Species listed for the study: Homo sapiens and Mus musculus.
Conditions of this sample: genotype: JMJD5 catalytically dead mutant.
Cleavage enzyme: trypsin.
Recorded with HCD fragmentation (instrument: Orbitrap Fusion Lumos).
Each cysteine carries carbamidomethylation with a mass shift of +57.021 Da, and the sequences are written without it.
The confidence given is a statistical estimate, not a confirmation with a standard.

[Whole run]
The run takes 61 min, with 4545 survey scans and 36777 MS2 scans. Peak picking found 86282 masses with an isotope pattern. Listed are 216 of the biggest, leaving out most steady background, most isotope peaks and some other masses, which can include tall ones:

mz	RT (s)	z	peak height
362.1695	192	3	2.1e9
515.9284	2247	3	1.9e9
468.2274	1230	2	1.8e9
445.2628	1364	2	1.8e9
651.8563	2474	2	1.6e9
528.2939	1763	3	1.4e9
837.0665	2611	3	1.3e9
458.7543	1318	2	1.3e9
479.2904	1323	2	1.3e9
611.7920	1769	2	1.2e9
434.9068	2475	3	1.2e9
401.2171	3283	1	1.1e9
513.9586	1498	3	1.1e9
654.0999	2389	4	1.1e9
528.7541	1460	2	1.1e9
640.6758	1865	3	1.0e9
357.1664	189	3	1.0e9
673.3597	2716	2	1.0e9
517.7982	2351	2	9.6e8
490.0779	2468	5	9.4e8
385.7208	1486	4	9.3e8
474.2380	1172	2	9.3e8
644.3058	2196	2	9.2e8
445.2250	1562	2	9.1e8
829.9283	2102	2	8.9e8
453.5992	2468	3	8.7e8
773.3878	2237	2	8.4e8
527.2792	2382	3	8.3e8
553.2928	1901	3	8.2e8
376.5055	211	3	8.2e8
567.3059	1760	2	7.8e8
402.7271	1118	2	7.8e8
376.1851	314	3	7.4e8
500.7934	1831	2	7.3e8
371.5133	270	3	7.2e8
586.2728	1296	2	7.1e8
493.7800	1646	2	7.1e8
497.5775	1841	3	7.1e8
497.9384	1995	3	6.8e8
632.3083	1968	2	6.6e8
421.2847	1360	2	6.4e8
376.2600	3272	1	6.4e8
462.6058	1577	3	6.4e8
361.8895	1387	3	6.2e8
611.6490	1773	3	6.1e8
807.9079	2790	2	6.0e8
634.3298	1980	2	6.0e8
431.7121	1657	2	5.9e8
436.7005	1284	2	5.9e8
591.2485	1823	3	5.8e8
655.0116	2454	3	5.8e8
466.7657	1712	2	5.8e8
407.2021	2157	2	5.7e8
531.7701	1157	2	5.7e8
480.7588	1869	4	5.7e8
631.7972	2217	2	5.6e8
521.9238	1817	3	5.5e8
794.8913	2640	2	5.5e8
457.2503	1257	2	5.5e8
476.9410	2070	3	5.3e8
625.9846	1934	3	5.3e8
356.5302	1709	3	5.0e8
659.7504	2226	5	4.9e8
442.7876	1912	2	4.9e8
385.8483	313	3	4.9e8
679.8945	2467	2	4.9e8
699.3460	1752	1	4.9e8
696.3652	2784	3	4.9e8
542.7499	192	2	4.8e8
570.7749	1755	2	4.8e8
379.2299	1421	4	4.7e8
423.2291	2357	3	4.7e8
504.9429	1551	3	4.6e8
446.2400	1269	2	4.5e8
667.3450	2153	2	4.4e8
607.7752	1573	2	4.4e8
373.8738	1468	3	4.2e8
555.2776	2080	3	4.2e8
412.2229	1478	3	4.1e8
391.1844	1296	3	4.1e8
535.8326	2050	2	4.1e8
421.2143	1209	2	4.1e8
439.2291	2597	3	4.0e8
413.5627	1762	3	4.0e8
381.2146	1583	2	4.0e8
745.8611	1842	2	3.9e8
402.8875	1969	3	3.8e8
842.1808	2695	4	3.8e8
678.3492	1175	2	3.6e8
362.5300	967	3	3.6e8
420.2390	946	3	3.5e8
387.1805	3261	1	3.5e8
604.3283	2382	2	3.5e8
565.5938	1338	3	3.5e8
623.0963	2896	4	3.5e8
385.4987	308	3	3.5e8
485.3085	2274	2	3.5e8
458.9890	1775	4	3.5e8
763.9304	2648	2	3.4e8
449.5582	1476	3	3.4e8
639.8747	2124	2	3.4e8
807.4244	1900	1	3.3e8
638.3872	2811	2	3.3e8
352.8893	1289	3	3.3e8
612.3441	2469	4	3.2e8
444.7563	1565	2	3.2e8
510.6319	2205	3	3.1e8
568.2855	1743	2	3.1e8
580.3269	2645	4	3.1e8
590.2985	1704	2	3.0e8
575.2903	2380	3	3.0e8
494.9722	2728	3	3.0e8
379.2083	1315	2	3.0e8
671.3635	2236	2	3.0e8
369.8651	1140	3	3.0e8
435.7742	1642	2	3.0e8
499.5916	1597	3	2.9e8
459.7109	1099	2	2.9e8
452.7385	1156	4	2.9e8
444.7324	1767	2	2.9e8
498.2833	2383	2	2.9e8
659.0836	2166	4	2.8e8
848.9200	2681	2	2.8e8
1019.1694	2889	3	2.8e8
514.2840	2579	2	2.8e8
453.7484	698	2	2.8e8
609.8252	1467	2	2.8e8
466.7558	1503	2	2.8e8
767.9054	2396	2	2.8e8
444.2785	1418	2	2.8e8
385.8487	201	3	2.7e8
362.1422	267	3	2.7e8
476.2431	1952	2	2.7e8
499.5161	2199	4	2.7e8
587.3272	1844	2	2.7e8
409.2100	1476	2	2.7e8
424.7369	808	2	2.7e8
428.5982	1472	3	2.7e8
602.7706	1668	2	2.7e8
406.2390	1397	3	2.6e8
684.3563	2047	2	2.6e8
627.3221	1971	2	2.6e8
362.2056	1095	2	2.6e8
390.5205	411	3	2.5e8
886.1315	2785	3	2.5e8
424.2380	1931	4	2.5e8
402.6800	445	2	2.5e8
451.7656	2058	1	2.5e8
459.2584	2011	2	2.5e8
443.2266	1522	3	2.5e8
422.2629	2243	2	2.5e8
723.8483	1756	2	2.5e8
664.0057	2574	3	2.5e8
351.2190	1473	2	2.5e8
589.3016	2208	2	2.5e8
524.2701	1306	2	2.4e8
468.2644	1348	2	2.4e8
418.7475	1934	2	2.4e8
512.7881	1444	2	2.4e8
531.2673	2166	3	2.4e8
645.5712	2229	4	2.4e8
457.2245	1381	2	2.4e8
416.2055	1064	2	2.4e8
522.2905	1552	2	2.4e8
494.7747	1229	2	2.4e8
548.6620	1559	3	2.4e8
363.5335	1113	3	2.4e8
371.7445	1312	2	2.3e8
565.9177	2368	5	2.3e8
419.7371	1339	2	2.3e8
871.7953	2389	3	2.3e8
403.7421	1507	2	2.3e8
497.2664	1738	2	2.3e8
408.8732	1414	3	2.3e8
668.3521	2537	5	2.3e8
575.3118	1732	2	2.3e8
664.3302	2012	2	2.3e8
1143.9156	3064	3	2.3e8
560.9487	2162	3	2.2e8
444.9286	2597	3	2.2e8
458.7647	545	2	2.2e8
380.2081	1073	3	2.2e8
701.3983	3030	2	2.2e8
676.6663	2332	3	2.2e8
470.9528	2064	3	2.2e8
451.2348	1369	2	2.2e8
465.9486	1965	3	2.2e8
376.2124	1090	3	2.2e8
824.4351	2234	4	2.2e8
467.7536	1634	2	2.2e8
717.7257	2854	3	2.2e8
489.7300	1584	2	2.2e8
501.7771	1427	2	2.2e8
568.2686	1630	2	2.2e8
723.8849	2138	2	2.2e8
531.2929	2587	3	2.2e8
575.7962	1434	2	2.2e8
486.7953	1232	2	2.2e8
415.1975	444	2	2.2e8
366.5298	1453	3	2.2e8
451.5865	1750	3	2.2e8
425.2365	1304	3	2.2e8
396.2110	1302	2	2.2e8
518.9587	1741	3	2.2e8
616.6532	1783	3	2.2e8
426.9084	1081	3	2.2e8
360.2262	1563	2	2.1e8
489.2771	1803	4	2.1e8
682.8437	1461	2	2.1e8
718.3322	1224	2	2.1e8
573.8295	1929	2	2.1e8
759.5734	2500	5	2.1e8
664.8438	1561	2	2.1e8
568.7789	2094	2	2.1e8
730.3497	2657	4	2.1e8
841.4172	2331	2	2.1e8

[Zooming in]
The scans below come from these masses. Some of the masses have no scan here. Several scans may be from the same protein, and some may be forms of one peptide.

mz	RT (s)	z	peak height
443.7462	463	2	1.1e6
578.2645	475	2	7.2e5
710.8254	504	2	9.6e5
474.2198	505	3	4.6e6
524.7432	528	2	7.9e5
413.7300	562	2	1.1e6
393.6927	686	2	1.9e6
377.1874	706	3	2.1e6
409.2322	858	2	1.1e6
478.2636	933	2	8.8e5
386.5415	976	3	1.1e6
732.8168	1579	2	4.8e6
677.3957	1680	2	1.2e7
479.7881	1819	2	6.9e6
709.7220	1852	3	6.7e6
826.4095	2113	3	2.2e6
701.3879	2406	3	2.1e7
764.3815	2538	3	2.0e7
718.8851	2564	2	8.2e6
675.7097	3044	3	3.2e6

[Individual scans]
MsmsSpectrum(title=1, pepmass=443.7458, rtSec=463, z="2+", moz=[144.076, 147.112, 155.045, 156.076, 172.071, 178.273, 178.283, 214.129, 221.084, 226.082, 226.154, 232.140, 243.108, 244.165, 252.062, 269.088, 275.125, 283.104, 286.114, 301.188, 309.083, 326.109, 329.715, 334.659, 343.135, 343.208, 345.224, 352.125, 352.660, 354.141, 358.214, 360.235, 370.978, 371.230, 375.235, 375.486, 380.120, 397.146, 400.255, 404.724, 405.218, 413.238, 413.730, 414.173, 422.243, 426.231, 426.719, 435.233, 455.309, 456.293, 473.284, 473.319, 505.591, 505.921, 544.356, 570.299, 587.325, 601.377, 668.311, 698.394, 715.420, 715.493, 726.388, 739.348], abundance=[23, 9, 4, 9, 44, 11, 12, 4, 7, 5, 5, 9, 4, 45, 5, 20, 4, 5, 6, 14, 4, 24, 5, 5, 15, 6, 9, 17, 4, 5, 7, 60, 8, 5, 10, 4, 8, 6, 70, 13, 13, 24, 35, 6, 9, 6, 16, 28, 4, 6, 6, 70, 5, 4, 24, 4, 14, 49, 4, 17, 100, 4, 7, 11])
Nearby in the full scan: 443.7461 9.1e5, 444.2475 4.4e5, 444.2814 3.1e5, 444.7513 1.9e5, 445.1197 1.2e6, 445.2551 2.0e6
Assignment: (carb)-QNGAIGRK (fairly confident)
From: ATP-dependent RNA helicase DHX15 (DHX15, O43143)
Ion assignments: 144.076 is a1; 147.112 is y1; 172.071 is b1; 214.129 is int(GR); 243.108 is int(NGA); 269.088 is b2-NH3; 286.114 is b2; 326.109 is b3-NH3; 343.135 is b3; 343.208 is y3-NH3; 358.214 is y7²⁺; 360.235 is y3; 397.146 is b4-NH3; 414.173 is b4; 435.233 is precursor-NH3²⁺; 455.309 is y4-H2O; 456.293 is y4-NH3; 473.319 is y4; 544.356 is y5; 601.377 is y6; 698.394 is y7-NH3; 715.420 is y7

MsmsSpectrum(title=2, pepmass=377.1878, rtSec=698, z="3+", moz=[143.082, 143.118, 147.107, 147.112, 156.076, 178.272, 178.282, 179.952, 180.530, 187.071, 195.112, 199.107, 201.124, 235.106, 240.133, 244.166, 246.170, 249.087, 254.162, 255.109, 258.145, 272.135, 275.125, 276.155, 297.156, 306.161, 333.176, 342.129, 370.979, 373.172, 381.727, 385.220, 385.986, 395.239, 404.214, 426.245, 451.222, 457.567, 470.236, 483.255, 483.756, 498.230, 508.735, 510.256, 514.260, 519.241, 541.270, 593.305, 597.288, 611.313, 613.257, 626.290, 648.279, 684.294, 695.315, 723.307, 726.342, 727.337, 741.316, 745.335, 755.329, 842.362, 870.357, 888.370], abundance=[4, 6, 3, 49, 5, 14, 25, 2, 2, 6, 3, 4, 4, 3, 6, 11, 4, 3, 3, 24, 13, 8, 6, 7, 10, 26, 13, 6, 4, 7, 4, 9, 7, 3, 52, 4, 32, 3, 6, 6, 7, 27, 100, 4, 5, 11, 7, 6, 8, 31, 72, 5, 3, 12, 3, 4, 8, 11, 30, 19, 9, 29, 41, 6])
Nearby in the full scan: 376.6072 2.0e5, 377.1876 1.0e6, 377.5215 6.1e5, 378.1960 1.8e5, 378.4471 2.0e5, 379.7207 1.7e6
Assignment: IDRPEDAGEK (confident)
From: Histone-lysine N-methyltransferase 2A (KMT2A, Q03164)
Ion assignments: 147.112 is y1; 187.071 is int(DA); 201.124 is a2; 254.162 is int(RP); 258.145 is y2-H2O; 272.135 is int(DR); 276.155 is y2; 297.156 is b5-H2O²⁺; 306.161 is b5²⁺; 333.176 is y3; 342.129 is int(PED); 373.172 is y7²⁺; 385.220 is b3; 404.214 is y4; 451.222 is y8²⁺; 498.230 is int(DRPE); 508.735 is y9²⁺; 519.241 is y5; 593.305 is b5-H2O; 611.313 is b5; 648.279 is y6; 726.342 is b6; 745.335 is y7

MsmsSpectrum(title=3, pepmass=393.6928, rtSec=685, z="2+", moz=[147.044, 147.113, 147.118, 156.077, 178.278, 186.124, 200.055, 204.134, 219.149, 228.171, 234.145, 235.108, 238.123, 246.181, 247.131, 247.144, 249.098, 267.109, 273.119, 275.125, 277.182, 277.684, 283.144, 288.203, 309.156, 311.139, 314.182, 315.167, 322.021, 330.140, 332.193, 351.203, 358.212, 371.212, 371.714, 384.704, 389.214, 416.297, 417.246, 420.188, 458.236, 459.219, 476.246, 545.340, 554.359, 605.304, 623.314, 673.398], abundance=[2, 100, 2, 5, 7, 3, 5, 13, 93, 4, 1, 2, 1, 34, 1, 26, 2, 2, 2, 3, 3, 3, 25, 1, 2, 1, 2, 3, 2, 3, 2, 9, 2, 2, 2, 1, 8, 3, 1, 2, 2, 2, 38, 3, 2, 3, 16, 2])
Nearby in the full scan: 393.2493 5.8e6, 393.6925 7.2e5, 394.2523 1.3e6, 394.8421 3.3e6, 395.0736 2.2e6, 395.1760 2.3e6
Assignment: YFSGQGK (confident)
From: M-phase inducer phosphatase 3 (CDC25C, P30307)
Ion assignments: 147.113 is y1; 186.124 is y2-H2O; 204.134 is y2; 235.108 is int(FS); 273.119 is int(SGQ); 283.144 is a2; 311.139 is b2; 314.182 is y3-H2O; 315.167 is y3-NH3; 330.140 is int(SGQG); 332.193 is y3; 389.214 is y4; 420.188 is int(FSGQ); 458.236 is y5-H2O; 459.219 is y5-NH3; 476.246 is y5; 605.304 is y6-H2O; 623.314 is y6

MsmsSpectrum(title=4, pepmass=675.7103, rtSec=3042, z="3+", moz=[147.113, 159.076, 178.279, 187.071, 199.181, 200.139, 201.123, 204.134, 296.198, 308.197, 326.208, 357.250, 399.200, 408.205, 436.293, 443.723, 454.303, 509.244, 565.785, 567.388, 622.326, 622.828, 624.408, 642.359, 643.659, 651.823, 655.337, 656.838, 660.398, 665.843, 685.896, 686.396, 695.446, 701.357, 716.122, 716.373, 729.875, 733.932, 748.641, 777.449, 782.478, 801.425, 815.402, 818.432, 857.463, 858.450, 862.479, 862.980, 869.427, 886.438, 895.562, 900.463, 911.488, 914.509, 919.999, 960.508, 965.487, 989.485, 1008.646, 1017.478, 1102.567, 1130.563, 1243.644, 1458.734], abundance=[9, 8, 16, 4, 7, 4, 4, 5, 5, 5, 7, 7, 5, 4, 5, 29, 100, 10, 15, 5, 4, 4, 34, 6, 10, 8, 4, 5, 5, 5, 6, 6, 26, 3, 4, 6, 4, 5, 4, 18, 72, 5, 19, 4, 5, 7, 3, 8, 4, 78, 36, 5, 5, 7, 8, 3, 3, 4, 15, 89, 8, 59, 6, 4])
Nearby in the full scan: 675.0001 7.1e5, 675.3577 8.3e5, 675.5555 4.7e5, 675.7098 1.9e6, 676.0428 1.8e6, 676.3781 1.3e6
Assignment: (carb)-ELRASTNAMLISAGLPPLK (doubtful)
From: ATP-dependent RNA helicase DHX15 (DHX15, O43143), if the peptide is right
Ion assignments: 147.113 is y1; 159.076 is int(AS); 201.123 is int(IS); 308.197 is int(LPP); 357.250 is y3; 399.200 is b7-H2O²⁺; 408.205 is b7²⁺; 436.293 is y4-H2O; 443.723 is b8²⁺; 454.303 is y4; 509.244 is b9²⁺; 565.785 is b10²⁺; 567.388 is y5; 622.326 is b11²⁺; 622.828 is b11²⁺ iso1; 624.408 is y6; 656.838 is b12-H2O²⁺; 665.843 is b12²⁺; 695.446 is y7; 701.357 is b6; 729.875 is b14²⁺; 782.478 is y8; 815.402 is b7; 886.438 is b8; 895.562 is y9; 989.485 is a9; 1008.646 is y10; 1017.478 is b9; 1102.567 is a10; 1130.563 is b10; 1243.644 is b11; 1458.734 is b14

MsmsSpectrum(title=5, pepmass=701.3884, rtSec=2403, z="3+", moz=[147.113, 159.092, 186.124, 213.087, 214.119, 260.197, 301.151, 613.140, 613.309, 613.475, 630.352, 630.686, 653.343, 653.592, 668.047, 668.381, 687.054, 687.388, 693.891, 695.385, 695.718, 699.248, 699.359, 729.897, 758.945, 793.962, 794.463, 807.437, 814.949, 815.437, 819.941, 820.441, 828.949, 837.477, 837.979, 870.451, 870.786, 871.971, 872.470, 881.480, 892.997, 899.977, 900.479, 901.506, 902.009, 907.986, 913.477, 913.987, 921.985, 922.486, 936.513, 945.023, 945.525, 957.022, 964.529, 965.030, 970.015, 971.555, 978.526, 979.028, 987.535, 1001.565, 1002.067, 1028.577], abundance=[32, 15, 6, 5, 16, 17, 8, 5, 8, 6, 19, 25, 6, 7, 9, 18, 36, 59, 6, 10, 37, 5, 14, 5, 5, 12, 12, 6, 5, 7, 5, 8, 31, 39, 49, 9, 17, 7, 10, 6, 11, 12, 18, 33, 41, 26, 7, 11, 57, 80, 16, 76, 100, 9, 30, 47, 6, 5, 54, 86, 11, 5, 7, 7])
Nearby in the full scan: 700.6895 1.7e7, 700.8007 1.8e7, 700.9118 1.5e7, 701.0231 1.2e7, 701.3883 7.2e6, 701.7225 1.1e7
Assignment: (carb)-GLSQSALPYRRSVPTWLK (fairly confident)
From: Small ribosomal subunit protein uS15 (RPS13, P62277)
Ion assignments: 147.113 is y1; 159.092 is imm W; 186.124 is a2; 214.119 is b2; 260.197 is y2; 301.151 is b3; 630.352 is y16³⁺; 630.686 is y16³⁺ iso1; 668.047 is y17³⁺; 668.381 is y17³⁺ iso1; 695.385 is precursor-H2O³⁺; 695.718 is precursor-NH3³⁺; 729.897 is b13²⁺; 793.962 is y13²⁺; 794.463 is y13²⁺ iso1; 819.941 is b15-H2O²⁺; 820.441 is b15-H2O²⁺ iso1; 828.949 is b15²⁺; 837.477 is y14²⁺; 837.979 is y14²⁺ iso1; 892.997 is y15-NH3²⁺; 901.506 is y15²⁺; 902.009 is y15²⁺ iso1; 913.477 is b16-NH3²⁺; 921.985 is b16²⁺; 922.486 is b16²⁺ iso1; 936.513 is y16-NH3²⁺; 945.023 is y16²⁺; 945.525 is y16²⁺ iso1; 970.015 is b17-NH3²⁺; 978.526 is b17²⁺; 979.028 is b17²⁺ iso1; 1001.565 is y17²⁺; 1002.067 is y17²⁺ iso1

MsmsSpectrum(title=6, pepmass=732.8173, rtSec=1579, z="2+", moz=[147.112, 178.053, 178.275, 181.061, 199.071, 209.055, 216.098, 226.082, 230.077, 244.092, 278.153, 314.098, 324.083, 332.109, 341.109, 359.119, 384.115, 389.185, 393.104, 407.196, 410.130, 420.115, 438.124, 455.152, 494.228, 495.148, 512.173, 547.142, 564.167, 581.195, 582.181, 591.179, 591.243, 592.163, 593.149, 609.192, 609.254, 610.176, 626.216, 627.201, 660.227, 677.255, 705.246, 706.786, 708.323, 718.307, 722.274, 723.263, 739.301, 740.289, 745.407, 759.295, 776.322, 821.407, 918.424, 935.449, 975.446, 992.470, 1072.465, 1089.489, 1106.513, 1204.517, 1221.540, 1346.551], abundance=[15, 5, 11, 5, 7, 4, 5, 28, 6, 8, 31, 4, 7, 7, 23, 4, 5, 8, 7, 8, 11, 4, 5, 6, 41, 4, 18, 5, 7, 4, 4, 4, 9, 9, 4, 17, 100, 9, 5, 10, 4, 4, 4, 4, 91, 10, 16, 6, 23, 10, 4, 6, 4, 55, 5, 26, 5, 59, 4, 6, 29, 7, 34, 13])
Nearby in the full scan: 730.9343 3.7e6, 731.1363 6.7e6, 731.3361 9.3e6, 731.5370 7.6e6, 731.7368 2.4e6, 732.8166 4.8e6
Assignment: ENDNGNLVDSEMK (confident)
From: M-phase inducer phosphatase 3 (CDC25C, P30307)
Ion assignments: 147.112 is y1; 216.098 is a2; 226.082 is b2-H2O; 230.077 is int(ND); 244.092 is b2; 278.153 is y2; 314.098 is int(DSE-H2O); 332.109 is int(DSE); 341.109 is b3-H2O; 359.119 is b3; 389.185 is y3-H2O; 407.196 is y3; 455.152 is b4-H2O; 494.228 is y4; 512.173 is b5-H2O; 591.243 is y5-H2O; 609.254 is y5; 626.216 is b6-H2O; 627.201 is b6-NH3; 708.323 is y6; 739.301 is b7-H2O; 740.289 is b7-NH3; 821.407 is y7; 918.424 is y8-NH3; 935.449 is y8; 975.446 is y9-NH3; 992.470 is y9; 1089.489 is y10-NH3; 1106.513 is y10; 1204.517 is y11-NH3; 1221.540 is y11

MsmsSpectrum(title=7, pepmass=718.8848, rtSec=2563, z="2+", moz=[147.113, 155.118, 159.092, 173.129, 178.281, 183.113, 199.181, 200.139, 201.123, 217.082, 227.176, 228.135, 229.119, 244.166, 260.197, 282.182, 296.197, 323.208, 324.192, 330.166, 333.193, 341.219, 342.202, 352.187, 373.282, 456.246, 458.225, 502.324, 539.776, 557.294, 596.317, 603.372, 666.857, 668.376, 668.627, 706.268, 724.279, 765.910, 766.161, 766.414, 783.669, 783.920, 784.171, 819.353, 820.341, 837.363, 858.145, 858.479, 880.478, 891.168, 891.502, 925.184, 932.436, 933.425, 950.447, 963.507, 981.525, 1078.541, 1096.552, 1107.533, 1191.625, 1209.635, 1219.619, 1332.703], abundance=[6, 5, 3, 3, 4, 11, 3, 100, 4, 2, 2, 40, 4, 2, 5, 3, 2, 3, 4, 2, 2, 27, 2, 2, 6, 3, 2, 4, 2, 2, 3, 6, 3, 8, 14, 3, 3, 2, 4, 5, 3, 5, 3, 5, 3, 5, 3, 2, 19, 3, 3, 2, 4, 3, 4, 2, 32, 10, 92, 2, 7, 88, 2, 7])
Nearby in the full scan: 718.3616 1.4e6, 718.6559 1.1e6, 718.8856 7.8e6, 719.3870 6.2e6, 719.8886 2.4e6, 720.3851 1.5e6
Assignment: NLLDTYNTELLK (confident)
From: Histone-lysine N-methyltransferase 2A (KMT2A, Q03164)
Ion assignments: 147.113 is y1; 199.181 is int(LL-CO); 200.139 is a2; 201.123 is int(LD-CO); 217.082 is int(DT); 227.176 is int(LL); 228.135 is b2; 229.119 is int(LD); 260.197 is y2; 323.208 is b3-H2O; 324.192 is b3-NH3; 330.166 is int(LDT); 341.219 is b3; 342.202 is int(LLD); 373.282 is y3; 456.246 is b4; 458.225 is int(NTEL); 502.324 is y4; 539.776 is y9-H2O²⁺; 557.294 is b5; 596.317 is y10-H2O²⁺; 603.372 is y5; 880.478 is y7; 963.507 is y8-H2O; 981.525 is y8; 1078.541 is y9-H2O; 1096.552 is y9; 1191.625 is y10-H2O; 1209.635 is y10

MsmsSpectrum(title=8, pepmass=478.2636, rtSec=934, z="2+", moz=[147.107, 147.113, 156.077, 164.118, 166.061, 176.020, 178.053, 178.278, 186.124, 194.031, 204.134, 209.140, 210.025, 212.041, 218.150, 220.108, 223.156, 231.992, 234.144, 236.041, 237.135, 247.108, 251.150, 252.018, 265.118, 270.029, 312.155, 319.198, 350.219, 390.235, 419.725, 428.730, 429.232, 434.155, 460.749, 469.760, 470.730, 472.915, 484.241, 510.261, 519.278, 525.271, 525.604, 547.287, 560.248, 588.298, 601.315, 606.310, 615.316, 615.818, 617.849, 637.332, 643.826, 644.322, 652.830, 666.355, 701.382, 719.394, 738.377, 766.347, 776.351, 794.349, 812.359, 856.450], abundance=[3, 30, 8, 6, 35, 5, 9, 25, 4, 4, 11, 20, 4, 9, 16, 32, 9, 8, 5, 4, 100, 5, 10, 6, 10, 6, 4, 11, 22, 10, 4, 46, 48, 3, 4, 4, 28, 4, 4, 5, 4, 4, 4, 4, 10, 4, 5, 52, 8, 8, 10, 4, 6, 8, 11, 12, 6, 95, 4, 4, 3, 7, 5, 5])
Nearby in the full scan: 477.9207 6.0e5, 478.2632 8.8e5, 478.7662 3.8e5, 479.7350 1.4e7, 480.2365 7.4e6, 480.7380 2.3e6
Assignment: VHISEATAK (confident)
From: Adenylate cyclase type 9 (ADCY9, O60503)
Ion assignments: 147.113 is y1; 209.140 is a2; 218.150 is y2; 223.156 is int(HI-CO); 237.135 is b2; 251.150 is int(HI); 319.198 is y3; 350.219 is b3; 390.235 is y4; 419.725 is y8-H2O²⁺; 428.730 is y8²⁺; 429.232 is y8²⁺ iso1; 519.278 is y5; 588.298 is y6-H2O; 606.310 is y6; 637.332 is b6; 701.382 is y7-H2O; 719.394 is y7; 738.377 is b7; 856.450 is y8

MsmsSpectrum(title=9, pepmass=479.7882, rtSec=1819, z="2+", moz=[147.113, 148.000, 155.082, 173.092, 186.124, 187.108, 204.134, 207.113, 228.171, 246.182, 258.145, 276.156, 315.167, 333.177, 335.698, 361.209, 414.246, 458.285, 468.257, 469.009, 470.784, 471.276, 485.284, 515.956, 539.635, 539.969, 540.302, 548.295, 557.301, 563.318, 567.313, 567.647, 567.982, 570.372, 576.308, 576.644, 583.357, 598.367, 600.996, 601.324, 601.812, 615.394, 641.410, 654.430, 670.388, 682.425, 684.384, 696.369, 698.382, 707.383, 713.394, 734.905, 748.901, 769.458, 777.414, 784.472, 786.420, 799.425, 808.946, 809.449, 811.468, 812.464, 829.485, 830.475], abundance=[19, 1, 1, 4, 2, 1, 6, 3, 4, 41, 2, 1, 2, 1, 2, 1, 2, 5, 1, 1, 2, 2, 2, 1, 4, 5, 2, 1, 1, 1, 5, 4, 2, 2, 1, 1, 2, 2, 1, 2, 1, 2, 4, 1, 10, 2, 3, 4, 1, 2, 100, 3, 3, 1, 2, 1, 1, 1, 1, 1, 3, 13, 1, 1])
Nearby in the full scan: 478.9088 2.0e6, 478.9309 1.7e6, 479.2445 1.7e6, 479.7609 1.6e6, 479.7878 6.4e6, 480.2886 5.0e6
Assignment: KERIADVK (confident)
From: Chromodomain-helicase-DNA-binding protein 2 (CHD2, O14647)
Ion assignments: 147.113 is y1; 228.171 is y2-H2O; 246.182 is y2; 258.145 is b2; 361.209 is y3; 414.246 is b3; 470.784 is precursor-H2O²⁺; 471.276 is precursor-NH3²⁺; 570.372 is a5; 598.367 is b5; 696.369 is b6-NH3; 713.394 is b6; 784.472 is a7; 812.464 is b7; 830.475 is y7

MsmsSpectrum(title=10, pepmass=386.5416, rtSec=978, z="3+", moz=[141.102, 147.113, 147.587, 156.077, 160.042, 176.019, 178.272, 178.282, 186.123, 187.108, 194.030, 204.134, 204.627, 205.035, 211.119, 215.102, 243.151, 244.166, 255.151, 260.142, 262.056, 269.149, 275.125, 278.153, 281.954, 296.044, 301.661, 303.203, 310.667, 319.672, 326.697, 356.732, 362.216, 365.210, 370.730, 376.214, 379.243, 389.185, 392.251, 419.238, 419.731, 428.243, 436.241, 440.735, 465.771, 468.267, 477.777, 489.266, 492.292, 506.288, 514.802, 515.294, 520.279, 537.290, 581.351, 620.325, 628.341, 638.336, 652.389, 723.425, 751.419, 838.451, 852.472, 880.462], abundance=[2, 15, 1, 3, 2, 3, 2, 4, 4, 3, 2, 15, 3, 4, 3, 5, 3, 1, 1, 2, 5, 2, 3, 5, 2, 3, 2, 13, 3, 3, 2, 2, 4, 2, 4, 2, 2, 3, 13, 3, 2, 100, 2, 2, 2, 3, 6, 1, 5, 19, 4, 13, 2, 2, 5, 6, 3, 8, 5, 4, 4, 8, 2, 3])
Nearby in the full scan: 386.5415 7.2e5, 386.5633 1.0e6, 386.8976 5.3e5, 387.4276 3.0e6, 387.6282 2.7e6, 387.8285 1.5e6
Assignment: HRAATTIEMK (confident)
From: Peptidylprolyl isomerase domain and WD repeat-containing protein 1 (PPWD1, Q96BP3)
Ion assignments: 147.113 is y1; 147.587 is b2²⁺; 260.142 is b5-H2O²⁺; 269.149 is b5²⁺; 278.153 is y2; 310.667 is b6-H2O²⁺; 319.672 is b6²⁺; 376.214 is b7²⁺; 389.185 is y3-H2O; 436.241 is b4; 440.735 is b8²⁺; 520.279 is y4; 537.290 is b5; 620.325 is b6-H2O; 638.336 is b6; 723.425 is a7; 751.419 is b7; 852.472 is a8; 880.462 is b8

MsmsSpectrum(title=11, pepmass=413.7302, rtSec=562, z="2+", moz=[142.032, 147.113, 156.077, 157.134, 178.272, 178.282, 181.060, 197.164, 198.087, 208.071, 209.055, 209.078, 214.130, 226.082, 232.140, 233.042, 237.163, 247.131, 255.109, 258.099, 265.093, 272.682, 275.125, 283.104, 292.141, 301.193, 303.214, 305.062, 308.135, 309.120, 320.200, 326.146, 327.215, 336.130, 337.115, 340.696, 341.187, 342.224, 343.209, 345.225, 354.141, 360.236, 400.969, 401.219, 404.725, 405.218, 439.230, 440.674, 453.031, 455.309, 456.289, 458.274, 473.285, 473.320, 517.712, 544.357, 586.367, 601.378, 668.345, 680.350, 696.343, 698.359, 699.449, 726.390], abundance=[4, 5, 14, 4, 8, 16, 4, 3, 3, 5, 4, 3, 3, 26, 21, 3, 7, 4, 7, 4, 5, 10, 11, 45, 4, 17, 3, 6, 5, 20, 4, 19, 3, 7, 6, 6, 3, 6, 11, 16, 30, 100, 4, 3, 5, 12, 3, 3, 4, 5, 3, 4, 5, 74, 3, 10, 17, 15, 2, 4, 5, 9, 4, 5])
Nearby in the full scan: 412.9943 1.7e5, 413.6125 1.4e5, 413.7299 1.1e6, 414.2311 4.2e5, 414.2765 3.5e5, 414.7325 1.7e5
Against scan 1, the neutral mass is about 60.03 Da lighter. Shared peaks include scan 1's y1, y3, y4, y5 and y6. Shifted by that mass: that scan's b2 to 226.082, b3 to 283.104, b4 to 354.141.
Assignment: (pyro)-QNGAIGRK (confident)
From: ATP-dependent RNA helicase DHX15 (DHX15, O43143)
Ion assignments: 147.113 is y1; 198.087 is a2; 208.071 is b2-H2O; 209.055 is b2-NH3; 214.130 is int(GR); 226.082 is b2; 237.163 is y4²⁺; 255.109 is a3; 265.093 is b3-H2O; 272.682 is y5²⁺; 283.104 is b3; 301.193 is y6²⁺; 303.214 is y2; 326.146 is a4; 327.215 is int(IGR); 336.130 is b4-H2O; 337.115 is b4-NH3; 342.224 is y3-H2O; 343.209 is y3-NH3; 354.141 is b4; 360.236 is y3; 404.725 is precursor-H2O²⁺; 405.218 is precursor-NH3²⁺; 455.309 is y4-H2O; 456.289 is y4-NH3; 473.320 is y4; 544.357 is y5; 601.378 is y6; 680.350 is b7

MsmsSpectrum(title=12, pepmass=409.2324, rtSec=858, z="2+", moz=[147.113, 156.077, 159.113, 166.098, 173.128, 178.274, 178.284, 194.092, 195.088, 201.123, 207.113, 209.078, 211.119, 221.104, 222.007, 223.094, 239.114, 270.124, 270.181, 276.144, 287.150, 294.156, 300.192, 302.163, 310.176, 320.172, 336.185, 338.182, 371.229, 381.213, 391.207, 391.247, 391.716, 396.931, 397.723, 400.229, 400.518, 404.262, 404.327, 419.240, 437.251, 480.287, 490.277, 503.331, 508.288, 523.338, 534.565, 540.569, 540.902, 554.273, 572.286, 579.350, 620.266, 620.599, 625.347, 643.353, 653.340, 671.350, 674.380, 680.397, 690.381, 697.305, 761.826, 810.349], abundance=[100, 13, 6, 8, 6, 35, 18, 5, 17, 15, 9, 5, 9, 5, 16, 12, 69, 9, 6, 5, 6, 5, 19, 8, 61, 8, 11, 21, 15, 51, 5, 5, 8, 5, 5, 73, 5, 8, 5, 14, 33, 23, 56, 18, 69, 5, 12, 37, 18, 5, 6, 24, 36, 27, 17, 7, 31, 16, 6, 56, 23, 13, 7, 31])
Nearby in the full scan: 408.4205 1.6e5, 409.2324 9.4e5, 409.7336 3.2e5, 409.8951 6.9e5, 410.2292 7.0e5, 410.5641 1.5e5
Assignment: HTVVAYK (confident)
From: Leucine-zipper-like transcriptional regulator 1 (LZTR1, Q8N653)
Ion assignments: 147.113 is y1; 173.128 is int(TV-CO); 201.123 is int(TV); 211.119 is a2; 221.104 is b2-H2O; 239.114 is b2; 270.181 is int(VVA); 300.192 is int(TVV); 310.176 is y2; 320.172 is b3-H2O; 338.182 is b3; 371.229 is int(TVVA); 381.213 is y3; 400.229 is precursor-H2O²⁺; 419.240 is b4-H2O; 437.251 is b4; 480.287 is y4; 490.277 is b5-H2O; 508.288 is b5; 579.350 is y5; 643.353 is a6; 653.340 is b6-H2O; 671.350 is b6; 680.397 is y6

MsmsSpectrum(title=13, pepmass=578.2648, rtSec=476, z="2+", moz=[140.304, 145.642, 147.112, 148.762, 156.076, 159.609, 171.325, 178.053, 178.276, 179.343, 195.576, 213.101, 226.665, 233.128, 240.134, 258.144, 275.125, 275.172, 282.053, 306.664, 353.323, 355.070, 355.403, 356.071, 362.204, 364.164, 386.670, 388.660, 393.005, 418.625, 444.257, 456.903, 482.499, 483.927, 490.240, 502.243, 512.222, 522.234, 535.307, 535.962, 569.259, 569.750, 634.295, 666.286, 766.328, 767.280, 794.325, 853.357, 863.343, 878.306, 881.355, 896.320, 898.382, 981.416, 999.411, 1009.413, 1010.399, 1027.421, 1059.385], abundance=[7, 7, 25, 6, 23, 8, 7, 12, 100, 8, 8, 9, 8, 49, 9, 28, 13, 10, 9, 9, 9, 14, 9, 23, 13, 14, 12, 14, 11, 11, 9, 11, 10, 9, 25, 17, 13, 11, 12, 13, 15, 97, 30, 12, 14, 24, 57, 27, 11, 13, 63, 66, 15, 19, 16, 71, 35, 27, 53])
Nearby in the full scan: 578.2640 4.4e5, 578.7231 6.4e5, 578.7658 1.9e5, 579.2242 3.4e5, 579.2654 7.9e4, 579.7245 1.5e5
Assignment: RGFEGSCSQK (confident)
From: 17S U2 SnRNP complex component HTATSF1 (HTATSF1, O43719)
Ion assignments: 147.112 is y1; 258.144 is y2-NH3; 275.172 is y2; 362.204 is y3; 388.660 is b7-H2O²⁺; 490.240 is b4; 522.234 is y4; 569.259 is precursor-H2O²⁺; 569.750 is precursor-NH3²⁺; 634.295 is b6; 666.286 is y6; 766.328 is a7; 794.325 is b7; 853.357 is a8; 863.343 is b8-H2O; 881.355 is b8; 981.416 is y9-H2O; 999.411 is y9; 1009.413 is b9

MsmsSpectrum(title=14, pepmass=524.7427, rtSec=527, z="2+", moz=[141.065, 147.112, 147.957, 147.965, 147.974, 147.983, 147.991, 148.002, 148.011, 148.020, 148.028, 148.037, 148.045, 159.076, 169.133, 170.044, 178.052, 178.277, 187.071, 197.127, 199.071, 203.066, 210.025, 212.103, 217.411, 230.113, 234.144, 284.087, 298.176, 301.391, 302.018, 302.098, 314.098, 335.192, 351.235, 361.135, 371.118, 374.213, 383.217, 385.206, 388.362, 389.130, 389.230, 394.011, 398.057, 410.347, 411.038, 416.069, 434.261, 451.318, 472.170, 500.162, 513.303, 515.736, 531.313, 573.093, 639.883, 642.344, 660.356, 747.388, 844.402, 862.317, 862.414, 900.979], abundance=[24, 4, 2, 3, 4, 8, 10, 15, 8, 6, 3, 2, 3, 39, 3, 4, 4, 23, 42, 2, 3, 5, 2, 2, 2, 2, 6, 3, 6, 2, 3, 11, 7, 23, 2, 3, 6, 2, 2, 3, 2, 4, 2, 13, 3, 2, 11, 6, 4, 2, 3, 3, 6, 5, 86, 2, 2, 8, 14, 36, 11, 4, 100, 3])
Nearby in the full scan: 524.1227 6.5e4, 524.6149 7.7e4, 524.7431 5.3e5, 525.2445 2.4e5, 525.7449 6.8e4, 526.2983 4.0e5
Assignment: GEDSEPVTSK (confident)
From: Protein enabled homolog (ENAH, Q8N8S7)
Ion assignments: 147.112 is y1; 159.076 is a2; 169.133 is int(PV-CO); 187.071 is b2; 197.127 is int(PV); 203.066 is int(DS); 234.144 is y2; 284.087 is b3-H2O; 298.176 is int(PVT); 302.098 is b3; 335.192 is y3; 361.135 is a4; 371.118 is b4-H2O; 385.206 is int(PVTS); 389.130 is b4; 434.261 is y4; 500.162 is b5-H2O; 513.303 is y5-H2O; 515.736 is precursor-H2O²⁺; 531.313 is y5; 642.344 is y6-H2O; 660.356 is y6; 747.388 is y7; 844.402 is y8-H2O; 862.414 is y8

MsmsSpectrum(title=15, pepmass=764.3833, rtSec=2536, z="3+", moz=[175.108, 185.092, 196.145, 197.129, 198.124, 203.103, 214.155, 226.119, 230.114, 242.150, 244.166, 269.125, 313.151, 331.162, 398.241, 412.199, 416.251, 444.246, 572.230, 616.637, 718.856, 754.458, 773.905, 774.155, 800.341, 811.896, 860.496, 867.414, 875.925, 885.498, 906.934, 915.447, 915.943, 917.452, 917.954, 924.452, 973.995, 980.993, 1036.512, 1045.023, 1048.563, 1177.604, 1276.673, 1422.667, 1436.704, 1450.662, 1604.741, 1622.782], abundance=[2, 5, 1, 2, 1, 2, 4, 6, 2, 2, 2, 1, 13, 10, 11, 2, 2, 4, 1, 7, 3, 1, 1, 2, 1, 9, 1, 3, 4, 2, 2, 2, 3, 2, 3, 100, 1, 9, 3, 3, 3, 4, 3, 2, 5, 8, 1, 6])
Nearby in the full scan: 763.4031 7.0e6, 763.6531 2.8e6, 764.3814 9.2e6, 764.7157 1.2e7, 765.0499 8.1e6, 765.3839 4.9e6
Assignment: TTQIPQWCVEYMRSLPGPK (confident)
From: ATP-dependent RNA helicase DHX15 (DHX15, O43143)
Ion assignments: 175.108 is a2; 185.092 is b2-H2O; 198.124 is int(PQ-CO); 203.103 is b2; 214.155 is int(QI-CO); 226.119 is int(PQ); 230.114 is int(TQ); 242.150 is int(QI); 244.166 is y2; 313.151 is b3-H2O; 331.162 is b3; 398.241 is y4; 412.199 is int(PQW); 416.251 is a4; 444.246 is b4; 572.230 is int(PQWC); 718.856 is y12²⁺; 754.458 is y7; 800.341 is int(PQWCVE); 811.896 is y13²⁺; 867.414 is y14-NH3²⁺; 875.925 is y14²⁺; 885.498 is y8; 915.447 is y15-H2O²⁺; 915.943 is y15-NH3²⁺; 924.452 is y15²⁺; 980.993 is y16²⁺; 1036.512 is y17-NH3²⁺; 1045.023 is y17²⁺; 1048.563 is y9; 1177.604 is y10; 1276.673 is y11; 1436.704 is y12; 1622.782 is y13

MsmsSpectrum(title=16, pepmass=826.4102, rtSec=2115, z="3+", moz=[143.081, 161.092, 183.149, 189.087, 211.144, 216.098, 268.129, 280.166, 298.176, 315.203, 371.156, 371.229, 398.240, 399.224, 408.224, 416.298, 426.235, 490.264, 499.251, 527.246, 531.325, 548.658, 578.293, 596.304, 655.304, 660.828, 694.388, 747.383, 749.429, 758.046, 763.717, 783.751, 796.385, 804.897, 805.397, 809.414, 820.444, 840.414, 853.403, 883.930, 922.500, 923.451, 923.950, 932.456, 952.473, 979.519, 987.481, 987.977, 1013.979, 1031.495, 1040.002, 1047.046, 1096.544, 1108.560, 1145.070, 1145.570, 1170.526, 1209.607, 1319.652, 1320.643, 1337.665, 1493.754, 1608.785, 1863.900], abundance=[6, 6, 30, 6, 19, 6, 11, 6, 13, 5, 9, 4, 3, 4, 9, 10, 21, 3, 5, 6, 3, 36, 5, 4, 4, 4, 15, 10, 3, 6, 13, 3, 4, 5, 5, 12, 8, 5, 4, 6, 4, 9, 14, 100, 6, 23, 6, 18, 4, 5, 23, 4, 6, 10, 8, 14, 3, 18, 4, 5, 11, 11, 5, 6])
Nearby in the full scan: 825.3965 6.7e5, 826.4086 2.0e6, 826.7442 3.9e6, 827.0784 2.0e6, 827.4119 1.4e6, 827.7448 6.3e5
Assignment: STPLSQPSAN(deam)GVQTEGLDYDRLK (confident)
From: Protein enabled homolog (ENAH, Q8N8S7)
Ion assignments: 161.092 is a2; 183.149 is int(PL-CO); 189.087 is b2; 211.144 is int(PL); 216.098 is int(SQ); 268.129 is b3-H2O; 280.166 is int(PLS-H2O); 298.176 is int(PLS); 371.156 is int(PSAN(deam)); 371.229 is a4; 399.224 is b4; 416.298 is y3; 426.235 is int(PLSQ); 490.264 is y8²⁺; 527.246 is int(PSAN(deam)GV); 531.325 is y4; 596.304 is b6-H2O; 660.828 is y11-NH3²⁺; 694.388 is y5; 747.383 is y13²⁺; 763.717 is y21³⁺; 796.385 is y14-NH3²⁺; 804.897 is y14²⁺; 805.397 is y14²⁺ iso1; 809.414 is y6; 840.414 is y15²⁺; 883.930 is y16²⁺; 922.500 is y7; 923.451 is y17-H2O²⁺; 923.950 is y17-NH3²⁺; 932.456 is y17²⁺; 979.519 is y8; 987.481 is y18-H2O²⁺; 987.977 is y18-NH3²⁺; 1031.495 is y19-NH3²⁺; 1040.002 is y19²⁺; 1096.544 is y20²⁺; 1108.560 is y9; 1145.070 is y21²⁺; 1145.570 is y21²⁺ iso1; 1209.607 is y10; 1319.652 is y11-H2O; 1320.643 is y11-NH3; 1337.665 is y11; 1493.754 is y13; 1608.785 is y14; 1863.900 is y17

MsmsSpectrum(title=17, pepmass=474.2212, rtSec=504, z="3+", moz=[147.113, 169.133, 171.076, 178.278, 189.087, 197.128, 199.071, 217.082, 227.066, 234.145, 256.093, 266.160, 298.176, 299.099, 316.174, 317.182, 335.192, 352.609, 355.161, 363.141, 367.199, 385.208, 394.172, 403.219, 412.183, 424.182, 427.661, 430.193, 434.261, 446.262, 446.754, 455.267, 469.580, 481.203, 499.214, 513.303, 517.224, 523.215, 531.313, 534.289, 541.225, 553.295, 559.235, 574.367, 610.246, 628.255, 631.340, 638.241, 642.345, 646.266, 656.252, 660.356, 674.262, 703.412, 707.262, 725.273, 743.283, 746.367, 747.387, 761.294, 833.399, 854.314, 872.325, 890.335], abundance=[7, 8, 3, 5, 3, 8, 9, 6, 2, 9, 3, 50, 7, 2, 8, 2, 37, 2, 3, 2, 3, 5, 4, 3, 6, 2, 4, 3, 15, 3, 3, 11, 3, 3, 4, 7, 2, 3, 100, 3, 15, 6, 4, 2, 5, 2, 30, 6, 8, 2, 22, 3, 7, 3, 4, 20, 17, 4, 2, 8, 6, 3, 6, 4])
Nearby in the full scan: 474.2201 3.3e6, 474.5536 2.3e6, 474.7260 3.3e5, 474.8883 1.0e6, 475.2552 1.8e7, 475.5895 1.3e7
Relative to scan 14, the neutral mass is about 372.17 Da heavier. Shared peaks include that scan's y1, y2, y3, y4, y5, y6 and y7. Shifted by that mass: scan 14's b2 to 559.235 (b5 here), b3 to 674.262 (b6 here), b4 to 761.294 (b7 here).
Assignment: EDKGEDSEPVTSK (confident)
From: Protein enabled homolog (ENAH, Q8N8S7)
Ion assignments: 147.113 is y1; 169.133 is int(PV-CO); 171.076 is int(TS-H2O); 189.087 is int(TS); 197.128 is int(PV); 217.082 is a2; 227.066 is b2-H2O; 234.145 is y2; 266.160 is y5²⁺; 298.176 is int(PVT); 317.182 is y3-H2O; 335.192 is y3; 355.161 is b3-H2O; 385.208 is int(PVTS); 412.183 is b4-H2O; 430.193 is b4; 434.261 is y4; 513.303 is y5-H2O; 531.313 is y5; 541.225 is b5-H2O; 559.235 is b5; 642.345 is y6-H2O; 646.266 is a6; 656.252 is b6-H2O; 660.356 is y6; 674.262 is b6; 743.283 is b7-H2O; 747.387 is y7; 761.294 is b7; 872.325 is b8-H2O; 890.335 is b8

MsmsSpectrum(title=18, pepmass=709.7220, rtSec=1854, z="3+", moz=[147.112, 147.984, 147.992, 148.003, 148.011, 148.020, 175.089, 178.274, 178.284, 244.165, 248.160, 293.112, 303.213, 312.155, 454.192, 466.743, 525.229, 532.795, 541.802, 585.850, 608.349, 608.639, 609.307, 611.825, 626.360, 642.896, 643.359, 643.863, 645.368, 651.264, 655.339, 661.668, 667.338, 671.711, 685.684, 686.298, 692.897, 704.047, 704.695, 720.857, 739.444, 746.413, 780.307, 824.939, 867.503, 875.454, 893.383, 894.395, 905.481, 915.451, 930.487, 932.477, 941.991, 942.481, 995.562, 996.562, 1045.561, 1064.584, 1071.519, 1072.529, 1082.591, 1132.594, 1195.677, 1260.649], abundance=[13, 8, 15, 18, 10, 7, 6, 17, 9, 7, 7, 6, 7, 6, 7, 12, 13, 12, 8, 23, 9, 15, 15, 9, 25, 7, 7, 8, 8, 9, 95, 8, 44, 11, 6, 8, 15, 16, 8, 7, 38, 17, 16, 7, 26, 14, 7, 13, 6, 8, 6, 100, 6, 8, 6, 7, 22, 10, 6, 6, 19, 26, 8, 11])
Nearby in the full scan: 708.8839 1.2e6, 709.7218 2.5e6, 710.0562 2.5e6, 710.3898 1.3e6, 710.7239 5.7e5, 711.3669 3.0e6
Assignment: ENRLLLQQSIGETNVERK (confident)
From: Zinc finger CCHC domain-containing protein 10 (ZCCHC10, Q8TBK6)
Ion assignments: 147.112 is y1; 303.213 is y2; 466.743 is y8²⁺; 532.795 is b9-H2O²⁺; 541.802 is b9²⁺; 608.349 is b5-H2O; 626.360 is b5; 645.368 is y5; 704.047 is precursor-NH3³⁺; 739.444 is b6; 746.413 is y6; 867.503 is b7; 875.454 is y7; 915.451 is y8-NH3; 932.477 is y8; 995.562 is b8; 996.562 is b8 iso1; 1045.561 is y9; 1064.584 is b9-H2O; 1082.591 is b9; 1132.594 is y10; 1195.677 is b10; 1260.649 is y11

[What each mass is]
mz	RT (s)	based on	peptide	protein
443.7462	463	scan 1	(carb)-QNGAIGRK	DHX15
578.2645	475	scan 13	RGFEGSCSQK	HTATSF1
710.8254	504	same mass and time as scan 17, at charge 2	EDKGEDSEPVTSK	ENAH
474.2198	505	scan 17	EDKGEDSEPVTSK	ENAH
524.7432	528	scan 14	GEDSEPVTSK	ENAH
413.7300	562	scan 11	(pyro)-QNGAIGRK	DHX15
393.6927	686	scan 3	YFSGQGK	CDC25C
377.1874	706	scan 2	IDRPEDAGEK	KMT2A
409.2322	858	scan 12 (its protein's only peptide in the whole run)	HTVVAYK	LZTR1 (rests on one peptide)
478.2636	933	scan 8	VHISEATAK	ADCY9
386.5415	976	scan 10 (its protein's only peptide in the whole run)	HRAATTIEMK	PPWD1 (rests on one peptide)
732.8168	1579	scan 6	ENDNGNLVDSEMK	CDC25C
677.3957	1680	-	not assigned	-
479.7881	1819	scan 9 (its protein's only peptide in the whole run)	KERIADVK	CHD2 (rests on one peptide)
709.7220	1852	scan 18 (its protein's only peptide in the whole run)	ENRLLLQQSIGETNVERK	ZCCHC10 (rests on one peptide)
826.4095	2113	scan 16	STPLSQPSAN(deam)GVQTEGLDYDRLK	ENAH
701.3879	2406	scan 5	(carb)-GLSQSALPYRRSVPTWLK	RPS13
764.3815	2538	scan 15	TTQIPQWCVEYMRSLPGPK	DHX15
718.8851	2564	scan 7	NLLDTYNTELLK	KMT2A
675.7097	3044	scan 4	(carb)-ELRASTNAMLISAGLPPLK (only a guess)	DHX15, if the peptide is right

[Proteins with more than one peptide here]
- Scans 1, 11 and 15: 2 peptides of ATP-dependent RNA helicase DHX15 (DHX15, O43143). These scans cover residues 167-185 and 409-416 of its 795 residues. Scan 4 may belong here too.
- Scans 2 and 7: 2 peptides of Histone-lysine N-methyltransferase 2A (KMT2A, Q03164). These scans cover residues 2755-2764 and 2819-2830 of its 3969 residues.
- Scans 3 and 6: 2 peptides of M-phase inducer phosphatase 3 (CDC25C, P30307). These scans cover residues 152-164 and 245-251 of its 473 residues.
- Scans 14, 16 and 17: 3 peptides of Protein enabled homolog (ENAH, Q8N8S7). These scans cover residues 471-483 and 537-559 of its 591 residues.